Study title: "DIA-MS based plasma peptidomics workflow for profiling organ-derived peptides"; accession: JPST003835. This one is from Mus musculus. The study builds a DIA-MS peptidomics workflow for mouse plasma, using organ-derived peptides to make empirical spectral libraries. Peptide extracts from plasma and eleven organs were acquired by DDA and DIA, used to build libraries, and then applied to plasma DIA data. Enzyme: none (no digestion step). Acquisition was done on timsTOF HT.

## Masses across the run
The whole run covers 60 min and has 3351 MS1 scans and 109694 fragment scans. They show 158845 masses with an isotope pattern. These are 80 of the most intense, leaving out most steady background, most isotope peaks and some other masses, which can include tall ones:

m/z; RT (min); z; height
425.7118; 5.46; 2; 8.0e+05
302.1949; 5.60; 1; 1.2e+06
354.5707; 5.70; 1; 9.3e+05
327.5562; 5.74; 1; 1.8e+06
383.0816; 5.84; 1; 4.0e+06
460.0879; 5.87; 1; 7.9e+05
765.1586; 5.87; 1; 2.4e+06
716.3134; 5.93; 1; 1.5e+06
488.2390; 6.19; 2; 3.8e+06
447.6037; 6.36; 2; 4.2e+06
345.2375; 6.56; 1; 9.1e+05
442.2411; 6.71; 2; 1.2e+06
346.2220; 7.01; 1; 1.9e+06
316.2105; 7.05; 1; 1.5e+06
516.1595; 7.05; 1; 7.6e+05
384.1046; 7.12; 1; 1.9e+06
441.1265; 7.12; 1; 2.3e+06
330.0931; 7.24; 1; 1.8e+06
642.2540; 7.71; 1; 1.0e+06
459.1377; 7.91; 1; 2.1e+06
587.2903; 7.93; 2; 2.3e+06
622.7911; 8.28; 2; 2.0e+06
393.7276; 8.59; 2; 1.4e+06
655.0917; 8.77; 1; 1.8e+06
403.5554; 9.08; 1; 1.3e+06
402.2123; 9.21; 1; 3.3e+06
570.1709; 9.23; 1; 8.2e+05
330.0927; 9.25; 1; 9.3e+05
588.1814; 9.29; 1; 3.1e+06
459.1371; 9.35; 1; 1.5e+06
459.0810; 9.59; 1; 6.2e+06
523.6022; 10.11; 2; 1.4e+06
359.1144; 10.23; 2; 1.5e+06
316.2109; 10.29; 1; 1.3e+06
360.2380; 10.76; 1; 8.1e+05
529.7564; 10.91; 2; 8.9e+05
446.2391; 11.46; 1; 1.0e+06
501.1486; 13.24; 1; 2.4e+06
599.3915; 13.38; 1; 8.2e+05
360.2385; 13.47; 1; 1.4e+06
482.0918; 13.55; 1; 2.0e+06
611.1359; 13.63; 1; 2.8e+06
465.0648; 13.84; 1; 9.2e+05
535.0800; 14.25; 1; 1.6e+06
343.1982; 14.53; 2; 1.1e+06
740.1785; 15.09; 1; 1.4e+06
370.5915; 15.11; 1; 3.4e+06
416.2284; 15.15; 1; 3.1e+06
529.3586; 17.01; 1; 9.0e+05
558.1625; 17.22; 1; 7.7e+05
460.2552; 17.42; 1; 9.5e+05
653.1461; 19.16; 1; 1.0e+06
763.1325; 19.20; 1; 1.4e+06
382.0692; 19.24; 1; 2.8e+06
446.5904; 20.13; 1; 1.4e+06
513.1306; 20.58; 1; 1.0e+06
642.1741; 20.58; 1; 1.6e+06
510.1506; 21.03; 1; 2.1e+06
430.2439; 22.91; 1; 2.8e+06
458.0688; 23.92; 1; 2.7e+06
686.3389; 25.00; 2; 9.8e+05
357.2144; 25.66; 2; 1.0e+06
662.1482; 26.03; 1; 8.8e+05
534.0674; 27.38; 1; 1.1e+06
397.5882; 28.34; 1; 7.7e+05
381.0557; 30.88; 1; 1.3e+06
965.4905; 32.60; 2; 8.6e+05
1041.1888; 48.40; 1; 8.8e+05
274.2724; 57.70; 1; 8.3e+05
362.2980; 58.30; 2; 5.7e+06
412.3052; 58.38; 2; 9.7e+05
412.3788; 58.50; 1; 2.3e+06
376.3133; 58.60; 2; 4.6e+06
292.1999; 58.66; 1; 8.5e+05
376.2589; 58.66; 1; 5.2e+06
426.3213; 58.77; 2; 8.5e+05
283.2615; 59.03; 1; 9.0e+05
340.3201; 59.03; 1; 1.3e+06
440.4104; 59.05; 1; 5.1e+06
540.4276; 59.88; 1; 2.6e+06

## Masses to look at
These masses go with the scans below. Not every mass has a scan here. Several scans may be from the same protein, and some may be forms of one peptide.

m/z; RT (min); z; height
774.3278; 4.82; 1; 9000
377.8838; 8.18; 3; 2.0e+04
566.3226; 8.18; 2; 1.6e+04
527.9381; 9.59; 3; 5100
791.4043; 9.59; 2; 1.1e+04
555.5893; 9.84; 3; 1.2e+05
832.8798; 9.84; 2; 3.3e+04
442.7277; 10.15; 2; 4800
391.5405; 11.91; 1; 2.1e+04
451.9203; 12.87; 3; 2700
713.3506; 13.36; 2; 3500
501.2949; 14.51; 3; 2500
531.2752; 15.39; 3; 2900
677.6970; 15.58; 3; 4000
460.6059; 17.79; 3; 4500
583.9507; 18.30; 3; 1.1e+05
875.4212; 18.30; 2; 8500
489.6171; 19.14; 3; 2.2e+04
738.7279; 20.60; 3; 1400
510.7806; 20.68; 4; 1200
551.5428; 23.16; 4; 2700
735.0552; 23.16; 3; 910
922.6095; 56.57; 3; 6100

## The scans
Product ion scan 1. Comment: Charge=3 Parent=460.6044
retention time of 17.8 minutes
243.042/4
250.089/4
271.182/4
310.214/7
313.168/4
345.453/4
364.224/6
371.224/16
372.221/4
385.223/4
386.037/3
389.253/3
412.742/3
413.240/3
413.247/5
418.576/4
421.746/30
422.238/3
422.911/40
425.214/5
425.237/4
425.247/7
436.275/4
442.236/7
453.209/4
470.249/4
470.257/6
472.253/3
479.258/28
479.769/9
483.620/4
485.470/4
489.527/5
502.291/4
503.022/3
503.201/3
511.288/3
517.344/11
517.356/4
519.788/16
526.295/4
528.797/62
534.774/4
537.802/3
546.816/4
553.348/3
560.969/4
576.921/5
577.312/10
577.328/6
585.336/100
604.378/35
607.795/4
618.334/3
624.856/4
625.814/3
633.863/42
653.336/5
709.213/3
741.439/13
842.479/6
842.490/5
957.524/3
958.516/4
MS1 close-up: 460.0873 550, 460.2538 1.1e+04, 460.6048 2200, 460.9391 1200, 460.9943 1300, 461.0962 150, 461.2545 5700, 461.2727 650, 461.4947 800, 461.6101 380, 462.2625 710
Annotation: y(3) at 389.253 | y(4) at 517.344 | y(5) at 604.378 | y(6) at 741.439 | y(6)++ at 371.224 | y(7) at 842.479 | y(7)++ at 421.746 | y(8) at 957.524 | y(8)++ at 479.258 | y(9)++ at 528.797 | y(10)++ at 585.336 | y(11)++ at 633.863 | y(11)+++ at 422.911 | b(11)++ at 624.856 | y(3)-NH3 at 372.221 | y(7)-H2O++ at 412.742 | y(7)-NH3++ at 413.240 | y(8)-H2O++ at 470.257 | y(9)-H2O++ at 519.788 | int. PLV at 310.214 | int. PLVD at 425.237 | int. VDTH at 453.209
Possible peptides:
- LPLVDTHSKRTL | 0.99

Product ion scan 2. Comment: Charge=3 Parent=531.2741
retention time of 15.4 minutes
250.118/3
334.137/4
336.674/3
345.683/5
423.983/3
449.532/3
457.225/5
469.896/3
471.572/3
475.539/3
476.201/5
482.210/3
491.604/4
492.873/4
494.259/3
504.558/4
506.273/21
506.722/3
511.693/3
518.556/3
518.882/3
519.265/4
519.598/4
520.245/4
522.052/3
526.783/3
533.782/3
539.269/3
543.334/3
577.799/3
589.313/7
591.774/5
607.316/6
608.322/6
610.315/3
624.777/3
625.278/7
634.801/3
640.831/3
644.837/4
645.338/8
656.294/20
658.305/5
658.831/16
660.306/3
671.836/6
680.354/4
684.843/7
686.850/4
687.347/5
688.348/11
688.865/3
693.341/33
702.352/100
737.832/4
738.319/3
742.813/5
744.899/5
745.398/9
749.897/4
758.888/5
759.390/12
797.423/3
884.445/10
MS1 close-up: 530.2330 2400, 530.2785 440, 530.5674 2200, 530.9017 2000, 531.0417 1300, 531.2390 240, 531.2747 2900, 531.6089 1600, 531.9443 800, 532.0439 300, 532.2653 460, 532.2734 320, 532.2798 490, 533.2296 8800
Annotation: y(7) at 797.423 | y(8) at 884.445 | b(4) at 506.273 | b(5) at 607.316 | b(9)++ at 526.783 | b(11)++ at 658.831 | b(12)++ at 702.352 | b(13)++ at 758.888 | b(5)-H2O at 589.313 | b(6)-H2O++ at 345.683 | b(12)-H2O++ at 693.341 | b(13)-H2O++ at 749.897
Possible peptides:
- RSYVTTSTRTYSLG | 0.99

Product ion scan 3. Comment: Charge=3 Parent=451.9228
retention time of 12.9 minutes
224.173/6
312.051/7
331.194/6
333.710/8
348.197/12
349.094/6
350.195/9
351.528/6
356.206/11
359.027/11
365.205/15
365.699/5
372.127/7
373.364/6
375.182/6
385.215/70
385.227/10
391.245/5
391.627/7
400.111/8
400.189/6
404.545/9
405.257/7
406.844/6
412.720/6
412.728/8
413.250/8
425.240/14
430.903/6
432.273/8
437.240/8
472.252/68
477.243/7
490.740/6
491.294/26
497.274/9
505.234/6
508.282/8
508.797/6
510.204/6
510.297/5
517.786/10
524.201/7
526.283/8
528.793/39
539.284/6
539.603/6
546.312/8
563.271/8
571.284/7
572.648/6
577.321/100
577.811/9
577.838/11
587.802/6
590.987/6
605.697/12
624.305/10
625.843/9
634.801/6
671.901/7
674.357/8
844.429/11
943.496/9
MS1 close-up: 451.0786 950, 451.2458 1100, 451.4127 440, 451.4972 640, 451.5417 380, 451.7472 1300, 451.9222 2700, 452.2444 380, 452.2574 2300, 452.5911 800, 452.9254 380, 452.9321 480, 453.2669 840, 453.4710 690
Annotation: y(4) at 491.294 | y(6)++ at 365.205 | y(7) at 844.429 | y(8) at 943.496 | y(8)++ at 472.252 | y(9)++ at 528.793 | y(10)++ at 577.321 | y(10)+++ at 385.215 | int. PLVD at 425.240
Possible peptides:
- SLPLVDTHSKRT | 0.99

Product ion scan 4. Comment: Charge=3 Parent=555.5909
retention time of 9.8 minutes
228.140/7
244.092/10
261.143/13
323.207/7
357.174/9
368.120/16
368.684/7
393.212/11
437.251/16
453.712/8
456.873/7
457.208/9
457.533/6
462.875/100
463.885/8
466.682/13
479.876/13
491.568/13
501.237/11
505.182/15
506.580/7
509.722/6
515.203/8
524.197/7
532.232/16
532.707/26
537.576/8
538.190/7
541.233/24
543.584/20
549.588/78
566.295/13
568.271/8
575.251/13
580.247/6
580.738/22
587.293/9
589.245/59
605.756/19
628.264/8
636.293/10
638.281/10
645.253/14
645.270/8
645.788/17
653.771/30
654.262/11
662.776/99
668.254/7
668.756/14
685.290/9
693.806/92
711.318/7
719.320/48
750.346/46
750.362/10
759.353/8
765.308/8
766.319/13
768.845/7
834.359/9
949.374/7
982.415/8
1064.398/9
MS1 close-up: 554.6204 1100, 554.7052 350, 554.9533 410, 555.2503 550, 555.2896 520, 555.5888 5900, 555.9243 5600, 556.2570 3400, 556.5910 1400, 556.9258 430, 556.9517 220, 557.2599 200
Annotation: y(2) at 261.143 | y(5) at 628.264 | y(6) at 765.308 | y(9)++ at 541.233 | y(10)++ at 605.756 | y(11)++ at 662.776 | y(12)++ at 719.320 | y(13)++ at 768.845 | b(13)++ at 759.353 | y(9)-H2O++ at 532.232 | y(11)-H2O++ at 653.771 | y(11)-NH3++ at 654.262 | b(3)-H2O at 323.207 | b(4)-H2O at 437.251 | b(5)-H2O at 566.295 | b(11)-H2O++ at 636.293 | b(12)-H2O++ at 693.806 | b(13)-H2O++ at 750.346 | p-H2O+++ at 549.588 | int. NE at 244.092 | int. HDD at 368.120 | int. HHDD at 505.182
Possible peptides:
- QVINETSQHHDDLE | 0.99

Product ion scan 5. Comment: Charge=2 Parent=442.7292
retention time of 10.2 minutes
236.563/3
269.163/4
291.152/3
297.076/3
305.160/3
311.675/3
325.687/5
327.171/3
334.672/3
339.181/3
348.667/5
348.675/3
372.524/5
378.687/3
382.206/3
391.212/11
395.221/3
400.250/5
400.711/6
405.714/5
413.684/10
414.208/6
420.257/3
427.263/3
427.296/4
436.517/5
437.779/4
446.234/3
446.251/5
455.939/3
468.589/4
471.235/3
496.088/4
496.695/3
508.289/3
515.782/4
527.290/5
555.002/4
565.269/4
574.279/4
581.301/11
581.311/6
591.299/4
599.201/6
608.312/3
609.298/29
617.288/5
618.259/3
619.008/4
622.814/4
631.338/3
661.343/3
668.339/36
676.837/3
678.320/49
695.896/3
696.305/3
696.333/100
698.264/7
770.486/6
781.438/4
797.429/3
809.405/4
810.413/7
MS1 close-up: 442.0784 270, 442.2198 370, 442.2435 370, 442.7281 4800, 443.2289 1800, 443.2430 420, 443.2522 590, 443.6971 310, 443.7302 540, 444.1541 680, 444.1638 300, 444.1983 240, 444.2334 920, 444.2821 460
Annotation: y(7) at 797.429 | b(4) at 446.234 | b(5) at 609.298 | b(6) at 696.333 | b(6)++ at 348.667 | b(7) at 809.405 | b(5)-H2O at 591.299 | b(6)-H2O at 678.320 | a(5) at 581.301 | a(6) at 668.339
Possible peptides:
- STRTYSLG | 0.95

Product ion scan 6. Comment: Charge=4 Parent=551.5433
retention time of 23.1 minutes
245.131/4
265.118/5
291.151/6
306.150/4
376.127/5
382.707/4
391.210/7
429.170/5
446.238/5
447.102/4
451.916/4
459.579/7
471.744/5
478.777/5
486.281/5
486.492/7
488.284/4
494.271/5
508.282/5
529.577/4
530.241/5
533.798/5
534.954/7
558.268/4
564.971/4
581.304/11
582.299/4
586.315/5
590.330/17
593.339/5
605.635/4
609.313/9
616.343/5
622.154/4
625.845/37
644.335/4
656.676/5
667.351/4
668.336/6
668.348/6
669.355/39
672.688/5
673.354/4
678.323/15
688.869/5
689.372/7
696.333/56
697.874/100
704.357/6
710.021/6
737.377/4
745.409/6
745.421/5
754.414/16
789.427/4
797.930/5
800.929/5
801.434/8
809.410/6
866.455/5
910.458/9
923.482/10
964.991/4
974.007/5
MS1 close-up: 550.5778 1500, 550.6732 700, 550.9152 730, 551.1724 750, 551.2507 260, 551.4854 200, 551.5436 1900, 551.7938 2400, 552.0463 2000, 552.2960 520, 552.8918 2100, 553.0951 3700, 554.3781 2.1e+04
Relative to scan 5, the neutral mass is about 1318.70 Da heavier. Recurring here: scan 5's b(4), b(6) and b(7).
Annotation: y(8) at 910.458 | y(10)++ at 590.330 | y(11)++ at 625.845 | y(12)++ at 669.355 | y(13)++ at 697.874 | y(14)++ at 754.414 | y(15)++ at 797.930 | b(4) at 446.238 | b(6) at 696.333 | b(7) at 809.410 | y(13)-H2O++ at 688.869 | y(13)-NH3++ at 689.372 | y(14)-H2O++ at 745.409 | y(15)-NH3++ at 789.427 | b(6)-H2O at 678.323 | a(6) at 668.336 | int. TY at 265.118
Possible peptides:
- STRTYSLGSALRPSTSRSLY | 0.90

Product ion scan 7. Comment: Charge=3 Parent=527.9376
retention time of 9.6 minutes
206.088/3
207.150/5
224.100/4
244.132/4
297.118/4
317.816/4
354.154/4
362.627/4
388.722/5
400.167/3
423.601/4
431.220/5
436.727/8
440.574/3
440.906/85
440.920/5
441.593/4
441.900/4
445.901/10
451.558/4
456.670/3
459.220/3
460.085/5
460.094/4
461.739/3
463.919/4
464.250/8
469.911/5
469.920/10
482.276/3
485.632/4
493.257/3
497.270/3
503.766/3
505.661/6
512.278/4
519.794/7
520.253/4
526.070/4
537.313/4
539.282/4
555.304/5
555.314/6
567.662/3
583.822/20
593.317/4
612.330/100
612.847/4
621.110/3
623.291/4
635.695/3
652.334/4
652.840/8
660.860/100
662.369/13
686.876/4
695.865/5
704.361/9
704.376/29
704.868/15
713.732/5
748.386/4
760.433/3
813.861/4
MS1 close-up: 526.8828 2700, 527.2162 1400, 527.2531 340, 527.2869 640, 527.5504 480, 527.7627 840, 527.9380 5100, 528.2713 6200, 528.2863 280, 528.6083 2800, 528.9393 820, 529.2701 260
Annotation: y(7)++ at 388.722 | y(9)++ at 519.794 | y(10)++ at 555.304 | y(11)++ at 583.822 | y(12)++ at 612.330 | y(13)++ at 660.860 | y(13)+++ at 440.906 | y(14)++ at 704.376 | y(14)+++ at 469.920 | b(15)++ at 704.361 | y(13)-NH3++ at 652.334 | y(14)-NH3++ at 695.865 | b(15)++ isotope at 704.868
Possible peptides:
- SSSPGGAYVTRSSAVR | 0.90

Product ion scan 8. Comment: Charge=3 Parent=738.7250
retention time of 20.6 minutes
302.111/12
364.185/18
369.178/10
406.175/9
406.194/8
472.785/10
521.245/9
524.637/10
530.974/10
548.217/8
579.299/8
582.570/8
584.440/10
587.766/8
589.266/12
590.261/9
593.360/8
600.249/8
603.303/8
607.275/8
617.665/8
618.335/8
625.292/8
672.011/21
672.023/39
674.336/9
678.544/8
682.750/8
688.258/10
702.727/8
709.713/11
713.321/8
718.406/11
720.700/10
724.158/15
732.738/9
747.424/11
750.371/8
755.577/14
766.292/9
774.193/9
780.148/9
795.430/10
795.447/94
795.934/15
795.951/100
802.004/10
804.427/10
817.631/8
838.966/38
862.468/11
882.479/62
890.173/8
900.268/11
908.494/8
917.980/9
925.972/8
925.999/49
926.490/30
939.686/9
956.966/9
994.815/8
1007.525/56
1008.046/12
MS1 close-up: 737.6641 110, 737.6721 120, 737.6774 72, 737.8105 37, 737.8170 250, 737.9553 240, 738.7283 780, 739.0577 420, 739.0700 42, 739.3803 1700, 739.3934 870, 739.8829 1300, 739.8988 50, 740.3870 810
Annotation: y(8)++ at 472.785 | y(13)++ at 718.406 | y(15)++ at 795.447 | y(16)++ at 838.966 | y(17)++ at 882.479 | y(18)++ at 925.999 | y(18)+++ at 617.665 | y(19)++ at 1007.525 | y(19)+++ at 672.023 | y(20)+++ at 709.713 | b(3) at 364.185 | b(6) at 625.292 | b(6)-H2O at 607.275 | y(15)++ isotope at 795.951
Possible peptides:
- SLYSSSPGGAYVTRSSAVRLR | 0.90

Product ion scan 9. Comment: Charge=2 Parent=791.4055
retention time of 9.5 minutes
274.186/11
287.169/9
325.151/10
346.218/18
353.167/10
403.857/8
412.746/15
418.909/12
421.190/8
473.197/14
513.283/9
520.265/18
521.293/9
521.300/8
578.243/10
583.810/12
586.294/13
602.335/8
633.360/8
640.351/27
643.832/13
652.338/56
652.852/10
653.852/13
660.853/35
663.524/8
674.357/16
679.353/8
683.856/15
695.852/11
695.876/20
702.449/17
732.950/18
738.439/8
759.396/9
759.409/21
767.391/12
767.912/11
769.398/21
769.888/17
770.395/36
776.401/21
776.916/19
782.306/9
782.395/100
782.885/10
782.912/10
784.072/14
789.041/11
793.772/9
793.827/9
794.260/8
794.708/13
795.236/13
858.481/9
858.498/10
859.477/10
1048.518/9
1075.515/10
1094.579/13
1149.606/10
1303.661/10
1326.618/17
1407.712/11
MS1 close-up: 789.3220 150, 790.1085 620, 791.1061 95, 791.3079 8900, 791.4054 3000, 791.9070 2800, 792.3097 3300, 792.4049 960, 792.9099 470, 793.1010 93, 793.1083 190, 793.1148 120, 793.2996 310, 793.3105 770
Annotation: y(2) at 274.186 | y(11)++ at 583.810 | y(13)++ at 660.853 | y(14) at 1407.712 | b(6) at 473.197 | y(7)-NH3 at 759.409 | y(8)-NH3 at 858.481 | y(11)-NH3 at 1149.606 | y(13)-NH3 at 1303.661 | y(13)-NH3++ at 652.338 | y(14)-NH3++ at 695.852 | p-H2O++ at 782.395 | p-NH3++ at 782.885
Possible peptides:
- SSSPGGAYVTRSSAVR | 0.90

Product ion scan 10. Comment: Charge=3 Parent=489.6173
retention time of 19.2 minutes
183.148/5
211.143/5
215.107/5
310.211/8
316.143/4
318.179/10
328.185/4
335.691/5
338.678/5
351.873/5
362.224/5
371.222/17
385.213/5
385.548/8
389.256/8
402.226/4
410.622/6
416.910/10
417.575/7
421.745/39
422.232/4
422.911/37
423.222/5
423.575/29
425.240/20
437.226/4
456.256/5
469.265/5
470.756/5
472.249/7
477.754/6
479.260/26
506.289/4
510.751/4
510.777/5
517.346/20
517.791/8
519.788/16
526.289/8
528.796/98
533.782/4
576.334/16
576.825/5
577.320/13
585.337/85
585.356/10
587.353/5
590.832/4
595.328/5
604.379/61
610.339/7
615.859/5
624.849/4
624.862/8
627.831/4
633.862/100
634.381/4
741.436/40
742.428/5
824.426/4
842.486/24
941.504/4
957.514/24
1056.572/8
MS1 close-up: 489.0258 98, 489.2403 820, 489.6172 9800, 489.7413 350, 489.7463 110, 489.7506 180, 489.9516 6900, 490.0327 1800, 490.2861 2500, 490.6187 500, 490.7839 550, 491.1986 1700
Compared with scan 1, the neutral mass is about 87.04 Da heavier. Recurring here: that scan's y(7), y(7)++, y(8), y(8)++, y(9)++, y(10)++, y(11)++ and y(11)+++.
Annotation: y(3) at 389.256 | y(4) at 517.346 | y(5) at 604.379 | y(6) at 741.436 | y(6)++ at 371.222 | y(7) at 842.486 | y(7)++ at 421.745 | y(8) at 957.514 | y(8)++ at 479.260 | y(9) at 1056.572 | y(9)++ at 528.796 | y(10)++ at 585.337 | y(11)++ at 633.862 | y(11)+++ at 422.911 | y(5)-NH3 at 587.353 | y(9)-H2O++ at 519.788 | y(10)-H2O++ at 576.334 | y(10)-NH3++ at 576.825 | y(11)-H2O++ at 624.862 | int. LP-CO at 183.148 | int. LP at 211.143 | int. PLV at 310.211 | int. LVD at 328.185 | int. PLVD at 425.240 | int. PLVDT at 526.289
Possible peptides:
- SLPLVDTHSKRTL | 0.99

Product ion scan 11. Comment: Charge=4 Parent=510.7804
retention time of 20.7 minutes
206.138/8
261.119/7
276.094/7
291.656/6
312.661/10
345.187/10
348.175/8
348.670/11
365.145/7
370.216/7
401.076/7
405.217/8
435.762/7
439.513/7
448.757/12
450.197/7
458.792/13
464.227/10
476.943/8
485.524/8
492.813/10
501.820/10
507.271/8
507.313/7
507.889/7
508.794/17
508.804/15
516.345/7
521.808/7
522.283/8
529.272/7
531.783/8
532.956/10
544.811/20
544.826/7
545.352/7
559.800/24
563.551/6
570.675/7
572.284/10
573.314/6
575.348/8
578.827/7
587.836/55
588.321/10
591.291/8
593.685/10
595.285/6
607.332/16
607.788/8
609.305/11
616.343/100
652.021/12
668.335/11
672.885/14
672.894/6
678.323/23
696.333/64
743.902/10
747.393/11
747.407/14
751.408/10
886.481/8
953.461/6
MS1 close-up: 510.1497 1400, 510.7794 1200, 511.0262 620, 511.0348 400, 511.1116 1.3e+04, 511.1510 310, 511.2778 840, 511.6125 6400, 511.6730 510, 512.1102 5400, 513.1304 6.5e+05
Compared with scan 6, this peptide measures about 163.05 Da lighter. Recurring here: that scan's b(6). Moved by the same mass, divided by the ion's charge: that scan's y(8) to 747.393 (y(7) here), y(10)++ to 508.794 (y(9)++ here), y(12)++ to 587.836 (y(11)++ here), y(13)++ to 616.343 (y(12)++ here), y(14)++ to 672.885 (y(13)++ here).
Annotation: y(7) at 747.393 | y(9)++ at 508.794 | y(11)++ at 587.836 | y(12)++ at 616.343 | y(13)++ at 672.885 | b(3) at 345.187 | b(5) at 609.305 | b(6) at 696.333 | b(6)++ at 348.670 | b(7)++ at 405.217 | b(9) at 953.461 | y(8)-NH3 at 886.481 | y(11)-H2O++ at 578.827 | y(12)-H2O++ at 607.332 | b(5)-H2O at 591.291 | b(6)-H2O at 678.323 | a(6) at 668.335 | int. PSTSR at 529.272
Possible peptides:
- STRTYSLGSALRPSTSRSL | 0.90

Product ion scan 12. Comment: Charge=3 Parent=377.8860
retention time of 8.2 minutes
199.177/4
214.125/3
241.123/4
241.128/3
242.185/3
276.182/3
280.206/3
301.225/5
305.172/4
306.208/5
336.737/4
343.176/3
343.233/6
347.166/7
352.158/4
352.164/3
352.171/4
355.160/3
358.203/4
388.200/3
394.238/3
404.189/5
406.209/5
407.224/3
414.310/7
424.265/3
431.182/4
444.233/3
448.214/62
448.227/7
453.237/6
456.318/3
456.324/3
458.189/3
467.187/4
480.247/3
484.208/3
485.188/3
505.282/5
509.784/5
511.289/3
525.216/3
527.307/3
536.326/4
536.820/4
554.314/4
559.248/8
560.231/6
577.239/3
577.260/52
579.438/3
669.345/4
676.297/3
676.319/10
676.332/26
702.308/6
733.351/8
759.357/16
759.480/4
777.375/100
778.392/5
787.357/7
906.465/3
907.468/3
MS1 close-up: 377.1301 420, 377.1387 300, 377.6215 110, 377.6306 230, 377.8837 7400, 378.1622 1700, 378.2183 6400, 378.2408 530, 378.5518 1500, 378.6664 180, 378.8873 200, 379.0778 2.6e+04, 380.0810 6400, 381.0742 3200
Annotation: y(3) at 347.166 | y(4) at 448.214 | y(5) at 577.260 | y(6) at 676.332 | y(7) at 777.375 | y(8)++ at 453.237 | y(9)++ at 509.784 | b(4) at 456.318 | y(4)-NH3 at 431.182 | y(5)-H2O at 559.248 | y(5)-NH3 at 560.231 | y(7)-H2O at 759.357 | y(8)-H2O++ at 444.233 | a(2) at 199.177 | int. IK at 242.185 | int. IKT at 343.233
Possible peptides:
- LIKTVETRDG | 0.99

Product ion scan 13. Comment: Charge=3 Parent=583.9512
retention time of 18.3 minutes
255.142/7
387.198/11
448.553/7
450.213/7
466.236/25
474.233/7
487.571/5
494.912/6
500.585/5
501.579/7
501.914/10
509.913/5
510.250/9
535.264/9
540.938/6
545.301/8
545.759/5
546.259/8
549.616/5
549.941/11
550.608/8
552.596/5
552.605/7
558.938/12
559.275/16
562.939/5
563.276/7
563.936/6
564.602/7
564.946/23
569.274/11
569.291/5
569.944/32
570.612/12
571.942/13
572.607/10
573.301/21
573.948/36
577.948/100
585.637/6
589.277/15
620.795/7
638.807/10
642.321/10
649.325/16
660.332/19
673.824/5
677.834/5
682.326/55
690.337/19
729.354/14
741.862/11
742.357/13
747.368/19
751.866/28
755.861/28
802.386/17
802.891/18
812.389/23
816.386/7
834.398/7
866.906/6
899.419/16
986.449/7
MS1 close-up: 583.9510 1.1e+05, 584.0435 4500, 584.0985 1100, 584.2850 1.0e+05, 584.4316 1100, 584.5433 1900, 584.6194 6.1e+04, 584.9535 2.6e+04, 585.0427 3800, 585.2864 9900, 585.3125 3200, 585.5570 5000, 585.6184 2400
Annotation: y(4) at 510.250 | y(9)++ at 545.759 | y(10)++ at 589.277 | y(11)++ at 638.807 | y(12)++ at 682.326 | y(14)+++ at 540.938 | b(3) at 387.198 | b(4) at 474.233 | b(5) at 573.301 | b(6) at 660.332 | b(7) at 747.368 | b(8) at 834.398 | b(11)++ at 620.795 | y(5)-NH3 at 649.325 | y(6)-NH3 at 812.389 | y(7)-NH3 at 899.419 | y(7)-NH3++ at 450.213 | y(8)-NH3 at 986.449 | y(13)-NH3++ at 751.866 | y(14)-NH3++ at 802.386 | b(6)-H2O at 642.321 | b(7)-H2O at 729.354 | b(8)-H2O at 816.386 | b(12)-NH3++ at 690.337 | b(13)-NH3++ at 755.861 | p-H2O+++ at 577.948 | y(14)-NH3++ isotope at 802.891
Possible peptides:
- [+42.0106]-STRSVSSSSYRRMFG | 0.99

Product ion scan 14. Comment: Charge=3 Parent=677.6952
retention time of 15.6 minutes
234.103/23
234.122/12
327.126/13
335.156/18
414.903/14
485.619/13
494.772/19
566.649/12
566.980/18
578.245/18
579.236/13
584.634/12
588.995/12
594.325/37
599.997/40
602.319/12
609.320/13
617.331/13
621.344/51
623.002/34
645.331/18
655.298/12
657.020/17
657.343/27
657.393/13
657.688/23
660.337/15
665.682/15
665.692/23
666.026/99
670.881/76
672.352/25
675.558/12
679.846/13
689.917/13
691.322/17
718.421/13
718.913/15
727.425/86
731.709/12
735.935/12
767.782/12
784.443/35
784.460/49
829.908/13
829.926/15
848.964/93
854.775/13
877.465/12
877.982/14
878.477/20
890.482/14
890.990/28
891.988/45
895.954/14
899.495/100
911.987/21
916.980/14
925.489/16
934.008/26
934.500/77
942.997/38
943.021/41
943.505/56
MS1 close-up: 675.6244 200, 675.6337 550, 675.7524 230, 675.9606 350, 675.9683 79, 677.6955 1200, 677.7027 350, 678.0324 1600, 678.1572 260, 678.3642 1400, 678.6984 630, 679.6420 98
Annotation: y(3) at 335.156 | y(5) at 578.245 | y(6) at 691.322 | b(11)++ at 621.344 | b(12)++ at 670.881 | b(13)++ at 727.425 | b(14)++ at 784.443 | b(15)++ at 848.964 | b(16)++ at 899.495 | b(17)++ at 942.997 | y(15)-H2O++ at 829.908 | b(13)-H2O++ at 718.421 | b(13)-NH3++ at 718.913 | b(16)-H2O++ at 890.482 | b(16)-NH3++ at 890.990 | b(17)-H2O++ at 934.008 | b(17)-NH3++ at 934.500 | b(17)++ isotope at 943.505
Possible peptides:
- LIKTVETRDGQVINETSQ | 0.90

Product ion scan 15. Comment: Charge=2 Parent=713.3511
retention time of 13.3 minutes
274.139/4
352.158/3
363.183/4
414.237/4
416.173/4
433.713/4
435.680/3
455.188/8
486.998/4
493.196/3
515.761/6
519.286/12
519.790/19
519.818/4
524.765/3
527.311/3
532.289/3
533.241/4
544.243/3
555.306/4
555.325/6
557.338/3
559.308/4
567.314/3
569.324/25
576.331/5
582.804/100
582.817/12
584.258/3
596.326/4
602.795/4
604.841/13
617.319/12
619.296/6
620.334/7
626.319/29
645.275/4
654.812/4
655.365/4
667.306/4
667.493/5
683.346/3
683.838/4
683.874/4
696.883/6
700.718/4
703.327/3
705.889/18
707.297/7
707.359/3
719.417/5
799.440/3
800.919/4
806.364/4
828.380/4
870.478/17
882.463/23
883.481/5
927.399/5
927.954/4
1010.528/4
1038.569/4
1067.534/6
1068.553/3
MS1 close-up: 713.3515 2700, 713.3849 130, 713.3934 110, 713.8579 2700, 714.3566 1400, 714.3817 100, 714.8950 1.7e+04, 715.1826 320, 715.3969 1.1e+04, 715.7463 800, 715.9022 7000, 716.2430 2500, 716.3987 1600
Annotation: y(4) at 363.183 | y(5) at 519.286 | y(6) at 620.334 | y(7) at 719.417 | y(8) at 882.463 | y(10) at 1010.528 | y(11) at 1067.534 | y(12)++ at 582.804 | y(13)++ at 626.319 | b(5) at 416.173 | b(7) at 544.243 | b(8) at 707.297 | b(9) at 806.364 | b(13)++ at 619.296 | b(14)++ at 654.812 | y(13)-H2O++ at 617.319 | b(6)-H2O at 455.188
Possible peptides:
- SSSPGGAYVTRSSAV | 0.99

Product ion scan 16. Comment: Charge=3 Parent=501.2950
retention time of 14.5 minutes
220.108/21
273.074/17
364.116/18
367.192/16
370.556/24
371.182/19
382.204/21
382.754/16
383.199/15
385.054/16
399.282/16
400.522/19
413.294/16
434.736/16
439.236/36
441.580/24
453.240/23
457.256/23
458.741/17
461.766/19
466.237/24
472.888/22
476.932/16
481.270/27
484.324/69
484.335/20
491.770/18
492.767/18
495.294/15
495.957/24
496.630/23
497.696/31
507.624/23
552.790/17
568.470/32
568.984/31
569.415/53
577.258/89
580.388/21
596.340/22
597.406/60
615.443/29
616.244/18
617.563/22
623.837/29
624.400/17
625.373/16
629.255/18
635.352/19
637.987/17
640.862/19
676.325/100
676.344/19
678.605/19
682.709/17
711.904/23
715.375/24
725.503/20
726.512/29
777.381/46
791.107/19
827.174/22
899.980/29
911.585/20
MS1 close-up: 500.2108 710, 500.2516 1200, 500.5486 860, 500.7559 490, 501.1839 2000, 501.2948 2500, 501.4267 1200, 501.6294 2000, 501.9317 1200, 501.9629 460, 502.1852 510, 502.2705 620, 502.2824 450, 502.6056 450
Compared with scan 12, the neutral mass is about 370.23 Da heavier. The peaks in common include scan 12's y(5), y(6), y(7) and y(8)++.
Annotation: y(5) at 577.258 | y(6) at 676.325 | y(7) at 777.381 | y(8)++ at 453.240 | b(4) at 484.324 | b(5) at 597.406 | b(6) at 725.503 | b(5)-NH3 at 580.388 | a(5) at 569.415 | p-H2O+++ at 495.294
Possible peptides:
- RTLLIKTVETRDG | 0.90

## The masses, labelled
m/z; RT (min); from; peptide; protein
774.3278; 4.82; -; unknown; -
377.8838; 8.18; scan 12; LIKTVETRDG; Vim
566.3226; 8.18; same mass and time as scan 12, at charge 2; LIKTVETRDG; Vim
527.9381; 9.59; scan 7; SSSPGGAYVTRSSAVR; Vim
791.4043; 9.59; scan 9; SSSPGGAYVTRSSAVR; Vim
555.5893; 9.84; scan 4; QVINETSQHHDDLE; Vim
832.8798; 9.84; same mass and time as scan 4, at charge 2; QVINETSQHHDDLE; Vim
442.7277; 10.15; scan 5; STRTYSLG; Vim
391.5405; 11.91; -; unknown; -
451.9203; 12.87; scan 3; SLPLVDTHSKRT; Vim
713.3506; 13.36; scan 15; SSSPGGAYVTRSSAV; Vim
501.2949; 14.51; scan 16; RTLLIKTVETRDG; Vim
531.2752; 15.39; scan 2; RSYVTTSTRTYSLG; Vim
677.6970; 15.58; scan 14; LIKTVETRDGQVINETSQ; Vim
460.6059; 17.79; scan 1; LPLVDTHSKRTL; Vim
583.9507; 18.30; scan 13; [+42.0106]-STRSVSSSSYRRMFG; Vim
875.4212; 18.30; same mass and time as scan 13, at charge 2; [+42.0106]-STRSVSSSSYRRMFG; Vim
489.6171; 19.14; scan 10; SLPLVDTHSKRTL; Vim
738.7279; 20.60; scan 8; SLYSSSPGGAYVTRSSAVRLR; Vim
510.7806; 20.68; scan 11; STRTYSLGSALRPSTSRSL; Vim
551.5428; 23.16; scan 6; STRTYSLGSALRPSTSRSLY; Vim
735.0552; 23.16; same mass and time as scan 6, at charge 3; STRTYSLGSALRPSTSRSLY; Vim
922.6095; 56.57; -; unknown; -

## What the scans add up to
- Scans 1, 2, 3, 4, 5, 6, 7, 8, 9, 10, 11, 12, 13, 14, 15 and 16: 15 peptides of Vimentin (Vim, P20152). These scans cover residues 2-16, 28-71 and 430-466 of its 466 residues.